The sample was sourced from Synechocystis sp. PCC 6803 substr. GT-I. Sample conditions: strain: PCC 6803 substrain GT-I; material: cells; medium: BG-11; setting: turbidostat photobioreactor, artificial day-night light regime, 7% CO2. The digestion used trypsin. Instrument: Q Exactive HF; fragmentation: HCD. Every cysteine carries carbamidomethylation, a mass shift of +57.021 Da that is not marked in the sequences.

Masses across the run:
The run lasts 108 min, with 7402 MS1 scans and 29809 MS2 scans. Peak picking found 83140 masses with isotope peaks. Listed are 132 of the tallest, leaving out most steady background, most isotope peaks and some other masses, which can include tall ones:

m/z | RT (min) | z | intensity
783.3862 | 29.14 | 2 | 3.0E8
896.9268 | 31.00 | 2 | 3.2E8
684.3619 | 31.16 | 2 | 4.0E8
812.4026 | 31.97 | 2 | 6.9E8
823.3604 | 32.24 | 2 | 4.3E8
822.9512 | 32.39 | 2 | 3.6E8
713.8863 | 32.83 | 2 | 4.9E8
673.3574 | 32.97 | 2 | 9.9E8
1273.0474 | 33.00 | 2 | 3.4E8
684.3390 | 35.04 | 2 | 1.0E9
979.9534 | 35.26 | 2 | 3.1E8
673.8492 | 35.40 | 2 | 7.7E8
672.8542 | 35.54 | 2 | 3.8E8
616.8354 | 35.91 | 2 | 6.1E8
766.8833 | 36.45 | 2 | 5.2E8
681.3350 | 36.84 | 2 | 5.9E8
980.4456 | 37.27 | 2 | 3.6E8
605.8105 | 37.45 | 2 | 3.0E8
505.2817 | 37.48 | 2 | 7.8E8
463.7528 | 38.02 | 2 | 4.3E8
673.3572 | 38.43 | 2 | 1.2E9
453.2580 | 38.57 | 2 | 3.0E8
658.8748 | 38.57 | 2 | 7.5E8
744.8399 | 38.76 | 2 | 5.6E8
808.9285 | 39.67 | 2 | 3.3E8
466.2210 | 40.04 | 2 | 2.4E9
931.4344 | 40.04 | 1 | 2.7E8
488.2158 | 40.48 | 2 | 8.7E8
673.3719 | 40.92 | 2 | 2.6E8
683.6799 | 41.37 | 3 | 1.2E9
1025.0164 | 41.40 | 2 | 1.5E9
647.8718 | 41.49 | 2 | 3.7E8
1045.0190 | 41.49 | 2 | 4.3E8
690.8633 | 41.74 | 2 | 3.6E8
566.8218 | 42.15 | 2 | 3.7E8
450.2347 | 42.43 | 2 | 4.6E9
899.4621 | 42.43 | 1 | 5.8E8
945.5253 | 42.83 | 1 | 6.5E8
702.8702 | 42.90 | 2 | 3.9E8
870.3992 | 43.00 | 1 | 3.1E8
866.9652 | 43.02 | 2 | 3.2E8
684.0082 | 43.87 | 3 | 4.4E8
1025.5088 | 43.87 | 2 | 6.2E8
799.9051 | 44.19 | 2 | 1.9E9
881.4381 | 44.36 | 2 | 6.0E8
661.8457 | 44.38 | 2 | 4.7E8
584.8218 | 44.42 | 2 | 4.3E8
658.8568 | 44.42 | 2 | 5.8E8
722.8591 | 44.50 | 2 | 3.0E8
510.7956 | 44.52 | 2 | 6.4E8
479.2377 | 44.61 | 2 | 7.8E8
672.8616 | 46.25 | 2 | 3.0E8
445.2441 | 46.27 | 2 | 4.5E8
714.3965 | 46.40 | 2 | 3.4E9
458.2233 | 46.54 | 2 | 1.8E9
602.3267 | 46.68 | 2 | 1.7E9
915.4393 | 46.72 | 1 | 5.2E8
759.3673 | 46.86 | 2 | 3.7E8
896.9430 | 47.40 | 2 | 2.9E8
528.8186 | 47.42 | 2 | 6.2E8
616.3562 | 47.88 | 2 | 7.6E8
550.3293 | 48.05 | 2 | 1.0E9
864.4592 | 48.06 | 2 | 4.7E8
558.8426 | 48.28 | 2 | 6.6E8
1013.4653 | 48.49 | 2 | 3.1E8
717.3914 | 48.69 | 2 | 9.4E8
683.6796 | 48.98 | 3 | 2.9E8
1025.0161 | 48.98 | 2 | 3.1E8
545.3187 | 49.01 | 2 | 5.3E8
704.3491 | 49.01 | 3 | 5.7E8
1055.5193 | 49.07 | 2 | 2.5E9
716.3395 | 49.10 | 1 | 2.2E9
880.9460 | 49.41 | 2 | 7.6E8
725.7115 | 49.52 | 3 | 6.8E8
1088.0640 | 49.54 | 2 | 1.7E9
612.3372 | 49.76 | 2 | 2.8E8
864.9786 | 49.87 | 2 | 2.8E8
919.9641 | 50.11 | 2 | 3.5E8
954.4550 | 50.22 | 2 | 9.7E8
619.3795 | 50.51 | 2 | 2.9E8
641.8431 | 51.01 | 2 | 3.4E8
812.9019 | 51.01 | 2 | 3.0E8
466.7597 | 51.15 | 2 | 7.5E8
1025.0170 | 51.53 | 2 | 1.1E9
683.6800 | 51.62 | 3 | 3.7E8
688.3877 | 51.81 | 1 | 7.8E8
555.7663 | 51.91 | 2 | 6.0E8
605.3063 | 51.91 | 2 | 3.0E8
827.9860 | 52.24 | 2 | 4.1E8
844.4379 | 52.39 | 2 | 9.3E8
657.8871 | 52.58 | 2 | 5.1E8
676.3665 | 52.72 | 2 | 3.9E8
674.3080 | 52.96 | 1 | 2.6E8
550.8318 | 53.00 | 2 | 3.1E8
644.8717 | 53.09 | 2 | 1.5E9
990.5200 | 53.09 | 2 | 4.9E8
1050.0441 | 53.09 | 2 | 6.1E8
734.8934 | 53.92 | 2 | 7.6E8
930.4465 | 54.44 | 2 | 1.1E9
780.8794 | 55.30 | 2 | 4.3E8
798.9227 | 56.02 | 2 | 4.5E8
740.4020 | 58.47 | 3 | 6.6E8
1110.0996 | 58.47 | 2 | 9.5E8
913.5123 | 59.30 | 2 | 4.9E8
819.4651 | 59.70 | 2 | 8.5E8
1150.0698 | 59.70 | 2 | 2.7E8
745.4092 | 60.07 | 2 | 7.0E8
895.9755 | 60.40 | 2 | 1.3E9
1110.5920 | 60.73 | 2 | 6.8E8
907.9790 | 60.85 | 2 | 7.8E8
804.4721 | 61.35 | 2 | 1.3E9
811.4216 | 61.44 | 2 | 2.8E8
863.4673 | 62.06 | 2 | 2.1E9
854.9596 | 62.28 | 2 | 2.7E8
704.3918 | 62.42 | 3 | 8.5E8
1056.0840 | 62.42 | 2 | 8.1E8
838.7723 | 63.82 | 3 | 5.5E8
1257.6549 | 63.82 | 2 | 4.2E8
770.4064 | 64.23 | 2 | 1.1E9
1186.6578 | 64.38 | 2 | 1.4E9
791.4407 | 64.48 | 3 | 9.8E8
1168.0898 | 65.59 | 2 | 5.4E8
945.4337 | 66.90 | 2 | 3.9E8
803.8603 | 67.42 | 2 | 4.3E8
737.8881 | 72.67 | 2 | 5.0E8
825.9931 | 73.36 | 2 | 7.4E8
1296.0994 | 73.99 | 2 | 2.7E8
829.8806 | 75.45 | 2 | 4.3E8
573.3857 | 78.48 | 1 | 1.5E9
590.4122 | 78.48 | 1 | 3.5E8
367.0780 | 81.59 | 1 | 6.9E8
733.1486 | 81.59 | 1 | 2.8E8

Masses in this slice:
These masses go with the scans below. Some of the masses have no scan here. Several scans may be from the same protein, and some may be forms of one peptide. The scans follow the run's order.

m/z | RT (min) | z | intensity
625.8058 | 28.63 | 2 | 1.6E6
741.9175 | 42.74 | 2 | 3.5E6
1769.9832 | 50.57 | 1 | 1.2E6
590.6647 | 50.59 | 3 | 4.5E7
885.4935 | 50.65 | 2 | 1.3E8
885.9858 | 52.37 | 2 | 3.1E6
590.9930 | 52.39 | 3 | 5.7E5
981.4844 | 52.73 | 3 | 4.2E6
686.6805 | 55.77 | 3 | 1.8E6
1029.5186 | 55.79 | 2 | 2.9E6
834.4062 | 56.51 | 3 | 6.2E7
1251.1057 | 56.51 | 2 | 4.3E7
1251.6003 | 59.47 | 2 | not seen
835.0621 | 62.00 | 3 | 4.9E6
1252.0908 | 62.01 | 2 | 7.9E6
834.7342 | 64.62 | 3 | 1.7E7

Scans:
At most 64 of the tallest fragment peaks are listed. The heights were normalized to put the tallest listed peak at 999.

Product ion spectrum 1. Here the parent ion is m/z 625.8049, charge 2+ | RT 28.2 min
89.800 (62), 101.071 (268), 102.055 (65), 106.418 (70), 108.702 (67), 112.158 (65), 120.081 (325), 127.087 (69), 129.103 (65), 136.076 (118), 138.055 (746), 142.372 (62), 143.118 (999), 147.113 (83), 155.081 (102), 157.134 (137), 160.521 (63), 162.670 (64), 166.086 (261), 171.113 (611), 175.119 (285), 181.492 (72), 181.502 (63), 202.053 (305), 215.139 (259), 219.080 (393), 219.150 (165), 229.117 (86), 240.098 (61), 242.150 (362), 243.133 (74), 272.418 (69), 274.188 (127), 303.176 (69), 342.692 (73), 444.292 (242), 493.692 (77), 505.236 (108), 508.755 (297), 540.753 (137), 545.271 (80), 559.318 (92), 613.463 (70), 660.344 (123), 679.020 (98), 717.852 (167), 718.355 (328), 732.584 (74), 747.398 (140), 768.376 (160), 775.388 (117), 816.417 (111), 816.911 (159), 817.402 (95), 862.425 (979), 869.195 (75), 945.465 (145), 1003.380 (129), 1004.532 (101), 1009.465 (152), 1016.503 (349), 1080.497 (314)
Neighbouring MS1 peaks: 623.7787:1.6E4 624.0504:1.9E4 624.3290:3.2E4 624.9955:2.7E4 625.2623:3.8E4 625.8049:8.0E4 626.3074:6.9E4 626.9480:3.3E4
Marked peaks:
y1: 175.119
y2: 274.188
y4: 444.292
y5: 559.318
y7: 747.398
y8: 862.425
y9: 1009.465
y9++: 505.236
y10: 1080.497
y10++: 540.753
b2: 171.113
b3: 242.150
y9-CH4SO: 945.465
y10-CH4SO: 1016.503
y10-CH4SO++: 508.755
a2: 143.118
Putative peptide: AVAM[Oxidation]S[Formyl]STDGLVR
Posterior probability: 70%
Other possibilities: AVAM[Oxidation]SS[Formyl]TDGLVR - 10%; AVAM[Oxidation]SST[Formyl]DGLVR - 5%
Source protein: ATP synthase subunit beta (atpD, P26527)

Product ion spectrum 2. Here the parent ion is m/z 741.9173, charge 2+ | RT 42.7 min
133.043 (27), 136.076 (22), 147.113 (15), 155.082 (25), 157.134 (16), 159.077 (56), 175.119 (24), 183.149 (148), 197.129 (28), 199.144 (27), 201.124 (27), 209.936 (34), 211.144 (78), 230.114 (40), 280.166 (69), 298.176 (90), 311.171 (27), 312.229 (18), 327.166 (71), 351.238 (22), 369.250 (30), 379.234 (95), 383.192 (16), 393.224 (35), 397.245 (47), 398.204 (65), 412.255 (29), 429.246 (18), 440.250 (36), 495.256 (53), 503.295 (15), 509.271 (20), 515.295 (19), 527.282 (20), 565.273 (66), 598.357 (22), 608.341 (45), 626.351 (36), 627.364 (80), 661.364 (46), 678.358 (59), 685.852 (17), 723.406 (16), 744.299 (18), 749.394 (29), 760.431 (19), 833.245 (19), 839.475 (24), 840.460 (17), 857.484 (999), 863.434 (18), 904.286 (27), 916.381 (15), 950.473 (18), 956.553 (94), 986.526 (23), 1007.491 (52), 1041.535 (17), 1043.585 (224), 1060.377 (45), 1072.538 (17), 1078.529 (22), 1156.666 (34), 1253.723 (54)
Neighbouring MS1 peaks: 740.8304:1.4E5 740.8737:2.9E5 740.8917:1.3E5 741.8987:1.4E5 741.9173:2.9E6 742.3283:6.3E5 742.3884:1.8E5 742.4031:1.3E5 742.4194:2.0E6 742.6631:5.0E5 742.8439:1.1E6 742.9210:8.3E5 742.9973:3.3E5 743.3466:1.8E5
Marked peaks:
y1: 175.119
y5: 503.295
y7: 661.364
y8: 760.431
y9: 857.484
y9++: 429.246
y10: 956.553
y11: 1043.585
y12: 1156.666
y13: 1253.723
y13++: 627.364
b2: 159.077
b3: 230.114
b4: 327.166
b5: 440.250
b6: 527.282
b7: 626.351
b8: 723.406
y9-H2O: 839.475
y9-NH3: 840.460
b6-H2O: 509.271
b7-H2O: 608.341
a5: 412.255
a7: 598.357
int. PI-CO: 183.149
int. VP: 197.129
int. IS: 201.124
int. PI: 211.144
int. PIS-H2O: 280.166
int. PIS: 298.176
int. PISV: 397.245
Putative peptide: TGAPISVPVGTGTLGR
Posterior probability: 99%
Other possibilities: -
Source protein: ATP synthase subunit beta (atpD, P26527)

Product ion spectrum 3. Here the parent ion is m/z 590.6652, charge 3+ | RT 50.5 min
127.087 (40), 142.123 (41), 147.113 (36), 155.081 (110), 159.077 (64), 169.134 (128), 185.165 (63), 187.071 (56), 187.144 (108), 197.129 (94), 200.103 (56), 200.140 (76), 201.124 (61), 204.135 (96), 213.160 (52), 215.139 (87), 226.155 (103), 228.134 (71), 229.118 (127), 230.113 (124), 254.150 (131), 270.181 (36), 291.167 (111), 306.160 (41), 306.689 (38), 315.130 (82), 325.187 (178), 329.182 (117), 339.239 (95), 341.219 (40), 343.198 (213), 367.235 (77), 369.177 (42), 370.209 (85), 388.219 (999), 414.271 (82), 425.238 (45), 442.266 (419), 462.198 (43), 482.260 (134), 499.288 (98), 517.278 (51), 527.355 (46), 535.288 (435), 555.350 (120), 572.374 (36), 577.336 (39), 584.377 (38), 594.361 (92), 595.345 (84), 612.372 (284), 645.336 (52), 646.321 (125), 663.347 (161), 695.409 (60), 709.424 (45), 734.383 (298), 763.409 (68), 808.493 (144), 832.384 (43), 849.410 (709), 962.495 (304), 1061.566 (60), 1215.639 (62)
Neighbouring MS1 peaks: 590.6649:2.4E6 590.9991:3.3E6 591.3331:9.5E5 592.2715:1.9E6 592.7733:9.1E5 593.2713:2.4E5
Marked peaks:
y1: 147.113
y2: 204.135
y3: 291.167
y4: 388.219
y5: 535.288
y6: 663.347
y7: 734.383
y8: 849.410
y9: 962.495
y10: 1061.566
y12: 1215.639
b2: 215.139
b3: 343.198
b4: 442.266
b5: 555.350
b6: 612.372
b7: 709.424
b8: 808.493
y4-H2O: 370.209
y5-H2O: 517.278
y6-H2O: 645.336
y6-NH3: 646.321
y8-NH3: 832.384
b2-H2O: 197.129
b3-H2O: 325.187
b4-NH3: 425.238
b6-H2O: 594.361
b6-NH3: 595.345
a2: 187.144
a4: 414.271
a5: 527.355
a6: 584.377
int. GP-CO: 127.087
int. GP: 155.081
int. DA-CO: 159.077
int. VI-CO: 185.165
int. DA: 187.071
int. AQ: 200.103
int. QV-CO: 200.140
int. ID-CO: 201.124
int. VI: 213.160
int. QV: 228.134
int. ID: 229.118
int. TQ: 230.113
int. GPV: 254.150
int. VIG: 270.181
int. DAQ: 315.130
int. TQV: 329.182
int. QVI: 341.219
int. VIGP: 367.235
int. DAQF: 462.198
Putative peptide: ITQVIGPVIDAQFPSGK
Posterior probability: 99%
Other possibilities: -
Source protein: ATP synthase subunit beta (atpD, P26527)

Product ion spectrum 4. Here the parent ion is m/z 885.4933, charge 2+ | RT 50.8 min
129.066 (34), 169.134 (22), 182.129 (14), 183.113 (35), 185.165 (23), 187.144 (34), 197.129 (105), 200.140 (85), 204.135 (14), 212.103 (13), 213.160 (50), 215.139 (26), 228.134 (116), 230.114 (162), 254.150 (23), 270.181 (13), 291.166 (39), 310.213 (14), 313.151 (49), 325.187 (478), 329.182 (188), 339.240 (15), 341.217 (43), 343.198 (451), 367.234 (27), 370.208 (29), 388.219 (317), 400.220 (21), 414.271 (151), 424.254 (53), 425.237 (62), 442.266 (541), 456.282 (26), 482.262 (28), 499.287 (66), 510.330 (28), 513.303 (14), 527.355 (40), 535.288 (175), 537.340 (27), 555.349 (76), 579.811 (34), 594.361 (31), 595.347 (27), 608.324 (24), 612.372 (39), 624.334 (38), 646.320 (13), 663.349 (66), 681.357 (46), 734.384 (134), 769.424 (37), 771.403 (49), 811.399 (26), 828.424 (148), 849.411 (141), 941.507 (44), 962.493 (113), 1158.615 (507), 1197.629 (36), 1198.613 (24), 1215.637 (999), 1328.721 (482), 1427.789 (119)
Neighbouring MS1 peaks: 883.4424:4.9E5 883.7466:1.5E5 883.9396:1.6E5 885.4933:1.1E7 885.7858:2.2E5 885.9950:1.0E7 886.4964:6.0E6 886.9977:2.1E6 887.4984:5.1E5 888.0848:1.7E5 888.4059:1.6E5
The same neutral mass as scan 3, at another charge and at about the same time. Recurring here: that scan's y3, y4, y5, y6, y7, y8, y9 and y12.
Marked peaks:
y2: 204.135
y3: 291.166
y4: 388.219
y5: 535.288
y6: 663.349
y7: 734.384
y8: 849.411
y9: 962.493
y11: 1158.615
y11++: 579.811
y12: 1215.637
y12++: 608.324
y13: 1328.721
y14: 1427.789
b2: 215.139
b3: 343.198
b4: 442.266
b5: 555.349
b6: 612.372
y4-H2O: 370.208
y6-NH3: 646.320
y12-H2O: 1197.629
y12-NH3: 1198.613
y15-H2O++: 769.424
b2-H2O: 197.129
b3-H2O: 325.187
b4-H2O: 424.254
b4-NH3: 425.237
b5-H2O: 537.340
b6-H2O: 594.361
b6-NH3: 595.347
a2: 187.144
a4: 414.271
a5: 527.355
int. VI-CO: 185.165
int. QV-CO: 200.140
int. TQ-H2O: 212.103
int. VI: 213.160
int. QV: 228.134
int. TQ: 230.114
int. GPV: 254.150
int. VIG: 270.181
int. PVI: 310.213
int. TQV: 329.182
int. QVI: 341.217
int. VIGP: 367.234
int. PVIDAQ: 624.334
Putative peptide: ITQVIGPVIDAQFPSGK
Posterior probability: 99%
Other possibilities: -
Source protein: ATP synthase subunit beta (atpD, P26527)

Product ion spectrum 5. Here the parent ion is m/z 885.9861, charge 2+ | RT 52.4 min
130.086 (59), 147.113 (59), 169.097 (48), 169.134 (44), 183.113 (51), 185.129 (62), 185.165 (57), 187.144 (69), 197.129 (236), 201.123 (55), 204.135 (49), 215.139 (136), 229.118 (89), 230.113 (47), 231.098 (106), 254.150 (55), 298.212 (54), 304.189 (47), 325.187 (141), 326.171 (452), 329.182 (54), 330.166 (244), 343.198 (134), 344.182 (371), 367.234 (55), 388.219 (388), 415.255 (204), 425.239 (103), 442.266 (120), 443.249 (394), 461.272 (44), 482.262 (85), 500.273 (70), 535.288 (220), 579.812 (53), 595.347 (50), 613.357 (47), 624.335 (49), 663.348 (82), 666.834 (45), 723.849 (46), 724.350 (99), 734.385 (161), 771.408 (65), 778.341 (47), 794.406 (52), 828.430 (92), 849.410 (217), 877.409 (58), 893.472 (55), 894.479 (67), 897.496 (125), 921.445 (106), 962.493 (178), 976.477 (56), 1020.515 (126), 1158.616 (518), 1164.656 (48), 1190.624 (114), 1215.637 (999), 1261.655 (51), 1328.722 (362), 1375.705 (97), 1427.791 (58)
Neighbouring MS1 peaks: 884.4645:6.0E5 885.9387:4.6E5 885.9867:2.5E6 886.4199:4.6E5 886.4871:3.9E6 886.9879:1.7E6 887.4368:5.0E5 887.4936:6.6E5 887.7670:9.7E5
Against scan 3, this peptide measures about 0.98 Da heavier. The peaks in common include that scan's y2, y4, y5, y6, y7, y8, y9 and y12. Shifted by that mass: scan 3's b3 to 344.182, b4 to 443.249, b6 to 613.357.
Marked peaks:
y1: 147.113
y2: 204.135
y4: 388.219
y5: 535.288
y6: 663.348
y7: 734.385
y8: 849.410
y9: 962.493
y11: 1158.616
y11++: 579.812
y12: 1215.637
y13: 1328.722
y14: 1427.791
b2: 215.139
b3: 344.182
b4: 443.249
b6: 613.357
y1-NH3: 130.086
b2-H2O: 197.129
b3-H2O: 326.171
b4-H2O: 425.239
b6-H2O: 595.347
a2: 187.144
a4: 415.255
int. Q[Deamidated]V-CO: 201.123
int. Q[Deamidated]V: 229.118
int. TQ[Deamidated]: 231.098
int. GPV: 254.150
int. TQ[Deamidated]V: 330.166
int. VIGP: 367.234
int. PVIDAQ: 624.335
Putative peptide: ITQ[Deamidated]VIGPVIDAQFPSGK
Posterior probability: 98%
Other possibilities: -
Source protein: ATP synthase subunit beta (atpD, P26527)

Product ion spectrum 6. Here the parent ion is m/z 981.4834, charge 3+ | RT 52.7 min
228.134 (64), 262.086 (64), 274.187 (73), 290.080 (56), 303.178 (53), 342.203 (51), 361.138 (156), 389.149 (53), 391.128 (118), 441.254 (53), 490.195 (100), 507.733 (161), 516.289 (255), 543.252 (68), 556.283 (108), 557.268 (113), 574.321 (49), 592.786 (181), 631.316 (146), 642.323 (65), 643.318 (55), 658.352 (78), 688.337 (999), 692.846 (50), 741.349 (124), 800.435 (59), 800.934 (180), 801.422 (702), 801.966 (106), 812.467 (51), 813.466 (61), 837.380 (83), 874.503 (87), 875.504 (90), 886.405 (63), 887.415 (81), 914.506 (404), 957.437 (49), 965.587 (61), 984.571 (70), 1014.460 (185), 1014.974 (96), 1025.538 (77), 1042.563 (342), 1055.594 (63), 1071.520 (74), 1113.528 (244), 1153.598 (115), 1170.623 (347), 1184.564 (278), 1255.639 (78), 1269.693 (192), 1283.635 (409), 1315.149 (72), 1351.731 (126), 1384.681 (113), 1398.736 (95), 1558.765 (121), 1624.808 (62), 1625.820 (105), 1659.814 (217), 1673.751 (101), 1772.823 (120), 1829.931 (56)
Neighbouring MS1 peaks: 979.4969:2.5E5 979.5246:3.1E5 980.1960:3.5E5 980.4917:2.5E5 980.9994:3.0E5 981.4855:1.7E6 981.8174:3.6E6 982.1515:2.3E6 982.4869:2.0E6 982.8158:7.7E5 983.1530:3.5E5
Marked peaks:
y2: 274.187
y4: 516.289
y5: 631.316
y6: 688.337
y7: 801.422
y8: 914.506
y9: 1042.563
y10: 1170.623
y11: 1269.693
y12: 1398.736
y13: 1558.765
y14: 1659.814
y16: 1829.931
b2: 228.134
b4: 441.254
b5: 556.283
b6: 643.318
b10: 1014.460
b10++: 507.733
b11: 1113.528
b11++: 557.268
b12: 1184.564
b12++: 592.786
b13: 1283.635
b13++: 642.323
b14: 1384.681
b14++: 692.846
b16: 1673.751
b16++: 837.380
b17: 1772.823
b19++: 1014.974
b20++: 1071.520
y9-NH3: 1025.538
y10-NH3: 1153.598
a13: 1255.639
int. TC: 262.086
int. CE: 290.080
int. CEV: 389.149
int. TCE: 391.128
int. VTCE: 490.195
Putative peptide: VQGRN[Deamidated]SAGNEVAVTCEVQQLLGDNQVR
Posterior probability: 95%
Other possibilities: -
Source protein: ATP synthase subunit beta (atpD, P26527)

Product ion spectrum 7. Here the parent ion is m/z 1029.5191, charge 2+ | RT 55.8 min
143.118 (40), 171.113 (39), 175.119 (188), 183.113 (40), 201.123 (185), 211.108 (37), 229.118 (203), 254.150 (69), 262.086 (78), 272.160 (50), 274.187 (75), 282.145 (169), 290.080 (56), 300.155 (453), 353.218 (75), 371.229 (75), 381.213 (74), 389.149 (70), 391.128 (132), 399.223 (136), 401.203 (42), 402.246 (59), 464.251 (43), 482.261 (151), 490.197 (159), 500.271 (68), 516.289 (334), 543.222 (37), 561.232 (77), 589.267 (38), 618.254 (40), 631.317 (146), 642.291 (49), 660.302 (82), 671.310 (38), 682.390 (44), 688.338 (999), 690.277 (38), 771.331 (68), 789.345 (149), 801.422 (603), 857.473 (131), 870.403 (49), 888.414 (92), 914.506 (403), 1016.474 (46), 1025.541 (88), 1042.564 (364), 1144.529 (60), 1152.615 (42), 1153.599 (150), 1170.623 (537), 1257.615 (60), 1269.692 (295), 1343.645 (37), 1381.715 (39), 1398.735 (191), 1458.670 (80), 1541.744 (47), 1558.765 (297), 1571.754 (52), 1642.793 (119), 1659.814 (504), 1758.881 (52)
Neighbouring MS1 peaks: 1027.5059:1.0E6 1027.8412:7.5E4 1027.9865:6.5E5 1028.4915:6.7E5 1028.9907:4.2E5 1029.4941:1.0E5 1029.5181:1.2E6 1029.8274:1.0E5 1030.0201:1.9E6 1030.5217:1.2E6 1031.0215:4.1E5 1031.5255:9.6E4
Relative to scan 6, the neutral mass is about 884.40 Da lighter. Recurring here: that scan's y7, y8, y9, y10, y11, y12, y13 and y14. Moved by the same mass: scan 6's b11 to 229.118 (b2 here), b12 to 300.155 (b3 here), b13 to 399.223 (b4 here), b14 to 500.271 (b5 here), b16 to 789.345 (b7 here).
Marked peaks:
y1: 175.119
y2: 274.187
y3: 402.246
y4: 516.289
y5: 631.317
y6: 688.338
y7: 801.422
y8: 914.506
y9: 1042.564
y10: 1170.623
y11: 1269.692
y12: 1398.735
y13: 1558.765
y14: 1659.814
y15: 1758.881
b2: 229.118
b3: 300.155
b4: 399.223
b5: 500.271
b6: 660.302
b7: 789.345
b8: 888.414
b9: 1016.474
b10: 1144.529
b11: 1257.615
y6-NH3: 671.310
y9-NH3: 1025.541
y10-H2O: 1152.615
y10-NH3: 1153.599
y12-NH3: 1381.715
y13-NH3: 1541.744
y14-NH3: 1642.793
b2-H2O: 211.108
b3-H2O: 282.145
b4-H2O: 381.213
b5-H2O: 482.261
b6-H2O: 642.291
b7-H2O: 771.331
b8-H2O: 870.403
a2: 201.123
a3: 272.160
a4: 371.229
int. VA-CO: 143.118
int. VA: 171.113
int. TC: 262.086
int. CE: 290.080
int. CEV: 389.149
int. TCE: 391.128
int. VTCE: 490.197
Putative peptide: EVAVTCEVQQLLGDNQVR
Posterior probability: 99%
Other possibilities: -
Source protein: ATP synthase subunit beta (atpD, P26527)

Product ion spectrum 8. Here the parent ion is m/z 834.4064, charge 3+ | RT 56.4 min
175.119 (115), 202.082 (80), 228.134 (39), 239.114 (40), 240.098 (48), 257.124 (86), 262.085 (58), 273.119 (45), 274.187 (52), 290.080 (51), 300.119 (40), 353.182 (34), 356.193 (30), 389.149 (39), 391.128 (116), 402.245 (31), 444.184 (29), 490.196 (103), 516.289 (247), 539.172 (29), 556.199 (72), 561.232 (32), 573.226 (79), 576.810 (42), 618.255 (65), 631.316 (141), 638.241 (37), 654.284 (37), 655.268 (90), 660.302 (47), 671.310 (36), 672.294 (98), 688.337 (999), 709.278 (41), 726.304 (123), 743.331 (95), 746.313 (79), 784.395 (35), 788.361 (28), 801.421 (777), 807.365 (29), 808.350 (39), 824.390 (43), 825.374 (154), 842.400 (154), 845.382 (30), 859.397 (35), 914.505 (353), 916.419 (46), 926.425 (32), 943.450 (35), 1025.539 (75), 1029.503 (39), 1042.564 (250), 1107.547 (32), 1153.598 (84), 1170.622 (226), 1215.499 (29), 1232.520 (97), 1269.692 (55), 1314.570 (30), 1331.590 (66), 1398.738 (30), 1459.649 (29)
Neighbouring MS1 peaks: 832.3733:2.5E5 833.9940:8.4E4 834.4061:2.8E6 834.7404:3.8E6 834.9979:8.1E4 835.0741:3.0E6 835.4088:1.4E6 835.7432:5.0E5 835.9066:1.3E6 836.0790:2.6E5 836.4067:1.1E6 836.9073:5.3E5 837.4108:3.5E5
Compared with scan 7, the neutral mass is about 443.17 Da heavier. Recurring here: that scan's y5, y6, y7, y8, y9, y10, y11 and y12. Shifted by that mass: scan 7's b2 to 672.294 (b7 here), b3 to 743.331 (b8 here), b4 to 842.400 (b9 here), b5 to 943.450 (b10 here), b7 to 1232.520 (b12 here).
Marked peaks:
y1: 175.119
y2: 274.187
y3: 402.245
y4: 516.289
y5: 631.316
y6: 688.337
y7: 801.421
y8: 914.505
y9: 1042.564
y10: 1170.622
y11: 1269.692
y12: 1398.738
b2: 202.082
b3: 273.119
b5: 444.184
b6: 573.226
b7: 672.294
b8: 743.331
b9: 842.400
b10: 943.450
b12: 1232.520
b13: 1331.590
b14: 1459.649
y6-NH3: 671.310
y7-NH3: 784.395
y9-NH3: 1025.539
y10-NH3: 1153.598
y10-H2O++: 576.810
b6-NH3: 556.199
b7-H2O: 654.284
b7-NH3: 655.268
b8-NH3: 726.304
b9-H2O: 824.390
b9-NH3: 825.374
b10-NH3: 926.425
b12-NH3: 1215.499
b13-NH3: 1314.570
int. VQ: 228.134
int. QQ: 257.124
int. TC: 262.085
int. CE: 290.080
int. VQQ: 356.193
int. CEV: 389.149
int. TCE: 391.128
int. VTCE: 490.196
Putative peptide: NSAGNEVAVTCEVQQLLGDNQVR
Posterior probability: 99%
Other possibilities: -
Source protein: ATP synthase subunit beta (atpD, P26527)

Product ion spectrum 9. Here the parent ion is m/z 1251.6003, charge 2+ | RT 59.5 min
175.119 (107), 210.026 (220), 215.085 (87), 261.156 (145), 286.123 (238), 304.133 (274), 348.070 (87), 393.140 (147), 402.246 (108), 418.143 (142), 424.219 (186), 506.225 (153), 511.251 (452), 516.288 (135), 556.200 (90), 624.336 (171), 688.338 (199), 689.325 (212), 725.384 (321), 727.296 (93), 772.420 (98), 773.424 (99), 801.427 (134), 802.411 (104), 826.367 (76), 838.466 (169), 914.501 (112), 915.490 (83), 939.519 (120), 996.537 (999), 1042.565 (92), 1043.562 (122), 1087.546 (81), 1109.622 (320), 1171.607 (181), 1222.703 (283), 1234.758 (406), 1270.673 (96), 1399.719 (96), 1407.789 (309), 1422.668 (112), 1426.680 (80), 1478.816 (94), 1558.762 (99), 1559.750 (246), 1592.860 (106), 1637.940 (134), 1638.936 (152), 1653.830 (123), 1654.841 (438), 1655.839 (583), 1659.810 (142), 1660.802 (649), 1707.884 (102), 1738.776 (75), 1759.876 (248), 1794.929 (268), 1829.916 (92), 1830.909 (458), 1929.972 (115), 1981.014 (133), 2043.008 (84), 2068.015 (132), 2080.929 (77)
Marked peaks:
y2: 261.156
y3: 424.219
y4: 511.251
y5: 624.336
y6: 725.384
y7: 838.466
y8: 939.519
y9: 996.537
y10: 1109.622
y11: 1222.703
y13: 1407.789
y14: 1478.816
y15: 1592.860
y16: 1707.884
y17: 1794.929
b3: 304.133
b2-H2O: 215.085
b3-H2O: 286.123
Putative peptide: MTAMSNASDNAGQLIGTLTLSYNK at M+1
Posterior probability: 85%
Other possibilities: -
Source protein: ATP synthase gamma chain (atpG, P17253)

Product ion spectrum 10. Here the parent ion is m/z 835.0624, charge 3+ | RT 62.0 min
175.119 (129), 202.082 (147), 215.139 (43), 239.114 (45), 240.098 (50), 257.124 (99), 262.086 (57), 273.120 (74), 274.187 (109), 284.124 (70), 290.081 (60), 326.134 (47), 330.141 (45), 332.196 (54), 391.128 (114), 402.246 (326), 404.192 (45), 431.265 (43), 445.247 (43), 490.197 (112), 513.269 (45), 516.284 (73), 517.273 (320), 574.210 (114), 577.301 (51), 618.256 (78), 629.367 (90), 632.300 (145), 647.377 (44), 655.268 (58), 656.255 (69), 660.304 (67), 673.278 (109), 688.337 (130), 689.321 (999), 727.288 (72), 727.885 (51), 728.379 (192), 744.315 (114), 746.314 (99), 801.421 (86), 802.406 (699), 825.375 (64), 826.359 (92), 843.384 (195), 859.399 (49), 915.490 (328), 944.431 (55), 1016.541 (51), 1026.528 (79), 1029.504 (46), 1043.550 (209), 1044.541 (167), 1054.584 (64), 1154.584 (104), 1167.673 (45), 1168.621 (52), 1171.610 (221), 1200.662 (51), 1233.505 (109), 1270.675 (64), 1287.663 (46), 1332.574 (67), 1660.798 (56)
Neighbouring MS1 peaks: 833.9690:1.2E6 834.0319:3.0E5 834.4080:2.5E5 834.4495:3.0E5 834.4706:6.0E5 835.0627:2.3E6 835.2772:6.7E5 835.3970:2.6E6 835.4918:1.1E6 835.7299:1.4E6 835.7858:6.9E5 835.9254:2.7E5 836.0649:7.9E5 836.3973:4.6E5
Compared with scan 8, the neutral mass is about 1.97 Da heavier. The peaks in common include scan 8's b2, b3, y1, y2 and y3.
Marked peaks:
y1: 175.119
y2: 274.187
y3: 402.246
y4: 517.273
y5: 632.300
y6: 689.321
y7: 802.406
y8: 915.490
y9: 1043.550
y10: 1171.610
y11: 1270.675
y14: 1660.798
b2: 202.082
b3: 273.120
b4: 330.141
b6: 574.210
b7: 673.278
b8: 744.315
b9: 843.384
b10: 944.431
b12: 1233.505
b13: 1332.574
y9-NH3: 1026.528
y9-H2O++: 513.269
y10-NH3: 1154.584
y10-H2O++: 577.301
b7-H2O: 655.268
b7-NH3: 656.255
b8-NH3: 727.288
b9-H2O: 825.375
b9-NH3: 826.359
int. QQ: 257.124
int. TC: 262.086
int. CE: 290.081
int. TCE: 391.128
int. VTCE: 490.197
Putative peptide: NSAGN[Deamidated]EVAVTCEVQQLLGDN[Deamidated]QVR
Posterior probability: 95%
Other possibilities: -
Source protein: ATP synthase subunit beta (atpD, P26527)

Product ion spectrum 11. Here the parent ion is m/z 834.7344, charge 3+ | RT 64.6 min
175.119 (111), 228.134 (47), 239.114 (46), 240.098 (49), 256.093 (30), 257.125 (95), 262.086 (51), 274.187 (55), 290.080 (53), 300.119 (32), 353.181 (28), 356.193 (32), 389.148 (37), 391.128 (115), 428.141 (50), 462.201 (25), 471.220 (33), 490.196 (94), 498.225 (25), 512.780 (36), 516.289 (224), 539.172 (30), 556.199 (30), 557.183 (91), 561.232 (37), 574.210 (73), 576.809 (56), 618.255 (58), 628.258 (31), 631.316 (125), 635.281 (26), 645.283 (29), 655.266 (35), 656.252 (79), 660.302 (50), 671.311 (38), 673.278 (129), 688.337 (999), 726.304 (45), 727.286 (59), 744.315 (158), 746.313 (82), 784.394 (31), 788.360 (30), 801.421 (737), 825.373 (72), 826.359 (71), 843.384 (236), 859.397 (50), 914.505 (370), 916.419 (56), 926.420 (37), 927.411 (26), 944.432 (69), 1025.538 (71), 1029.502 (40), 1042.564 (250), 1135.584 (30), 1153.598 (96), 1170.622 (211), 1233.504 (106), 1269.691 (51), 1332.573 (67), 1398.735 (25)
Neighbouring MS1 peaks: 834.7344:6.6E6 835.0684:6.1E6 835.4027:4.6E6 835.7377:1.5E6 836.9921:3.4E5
Against scan 10, this peptide measures about 0.98 Da lighter. Shared peaks include scan 10's b7, b8, b9, b10, b12, b13, y1 and y2. Shifted by that mass: that scan's y4 to 516.289, y5 to 631.316, y6 to 688.337, y7 to 801.421, y8 to 914.505.
Marked peaks:
y1: 175.119
y2: 274.187
y4: 516.289
y5: 631.316
y6: 688.337
y7: 801.421
y8: 914.505
y9: 1042.564
y10: 1170.622
y11: 1269.691
y12: 1398.735
b6: 574.210
b7: 673.278
b8: 744.315
b9: 843.384
b10: 944.432
b12: 1233.504
b13: 1332.573
y6-NH3: 671.311
y7-NH3: 784.394
y9-NH3: 1025.538
y9-H2O++: 512.780
y10-NH3: 1153.598
y10-H2O++: 576.809
b3-H2O: 256.093
b5-NH3: 428.141
b6-H2O: 556.199
b6-NH3: 557.183
b7-H2O: 655.266
b7-NH3: 656.252
b8-H2O: 726.304
b8-NH3: 727.286
b9-H2O: 825.373
b9-NH3: 826.359
b10-H2O: 926.420
b10-NH3: 927.411
a7: 645.283
int. VQ: 228.134
int. QQ: 257.125
int. TC: 262.086
int. CE: 290.080
int. VQQ: 356.193
int. CEV: 389.148
int. TCE: 391.128
int. VTCE: 490.196
Putative peptide: N[Deamidated]SAGNEVAVTCEVQQLLGDNQVR
Posterior probability: 50%
Other possibilities: NSAGN[Deamidated]EVAVTCEVQQLLGDNQVR - 40%
Source protein: ATP synthase subunit beta (atpD, P26527)

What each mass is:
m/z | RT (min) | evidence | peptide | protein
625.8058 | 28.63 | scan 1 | AVAM[Oxidation]S[Formyl]STDGLVR (site uncertain) | atpD
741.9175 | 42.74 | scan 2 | TGAPISVPVGTGTLGR | atpD
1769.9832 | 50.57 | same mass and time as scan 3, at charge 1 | ITQVIGPVIDAQFPSGK | atpD
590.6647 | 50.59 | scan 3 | ITQVIGPVIDAQFPSGK | atpD
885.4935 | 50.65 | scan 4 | ITQVIGPVIDAQFPSGK | atpD
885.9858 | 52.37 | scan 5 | ITQ[Deamidated]VIGPVIDAQFPSGK | atpD
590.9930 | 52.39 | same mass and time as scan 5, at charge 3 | ITQ[Deamidated]VIGPVIDAQFPSGK | atpD
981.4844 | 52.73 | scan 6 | VQGRN[Deamidated]SAGNEVAVTCEVQQLLGDNQVR | atpD
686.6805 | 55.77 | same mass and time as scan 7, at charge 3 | EVAVTCEVQQLLGDNQVR | atpD
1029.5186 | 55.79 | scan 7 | EVAVTCEVQQLLGDNQVR | atpD
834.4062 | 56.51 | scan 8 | NSAGNEVAVTCEVQQLLGDNQVR | atpD
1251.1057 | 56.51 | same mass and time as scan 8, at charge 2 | NSAGNEVAVTCEVQQLLGDNQVR | atpD
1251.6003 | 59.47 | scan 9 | MTAMSNASDNAGQLIGTLTLSYNK at M+1 | atpG
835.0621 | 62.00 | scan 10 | NSAGN[Deamidated]EVAVTCEVQQLLGDN[Deamidated]QVR | atpD
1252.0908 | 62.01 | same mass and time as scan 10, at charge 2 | NSAGN[Deamidated]EVAVTCEVQQLLGDN[Deamidated]QVR | atpD
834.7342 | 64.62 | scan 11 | N[Deamidated]SAGNEVAVTCEVQQLLGDNQVR (site uncertain) | atpD

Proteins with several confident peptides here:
- Scans 1, 2, 3, 4, 5, 6, 7, 8, 10 and 11: 6 peptides of ATP synthase subunit beta (atpD, P26527). These scans cover residues 13-29, 39-77 and 84-99 of its 483 residues.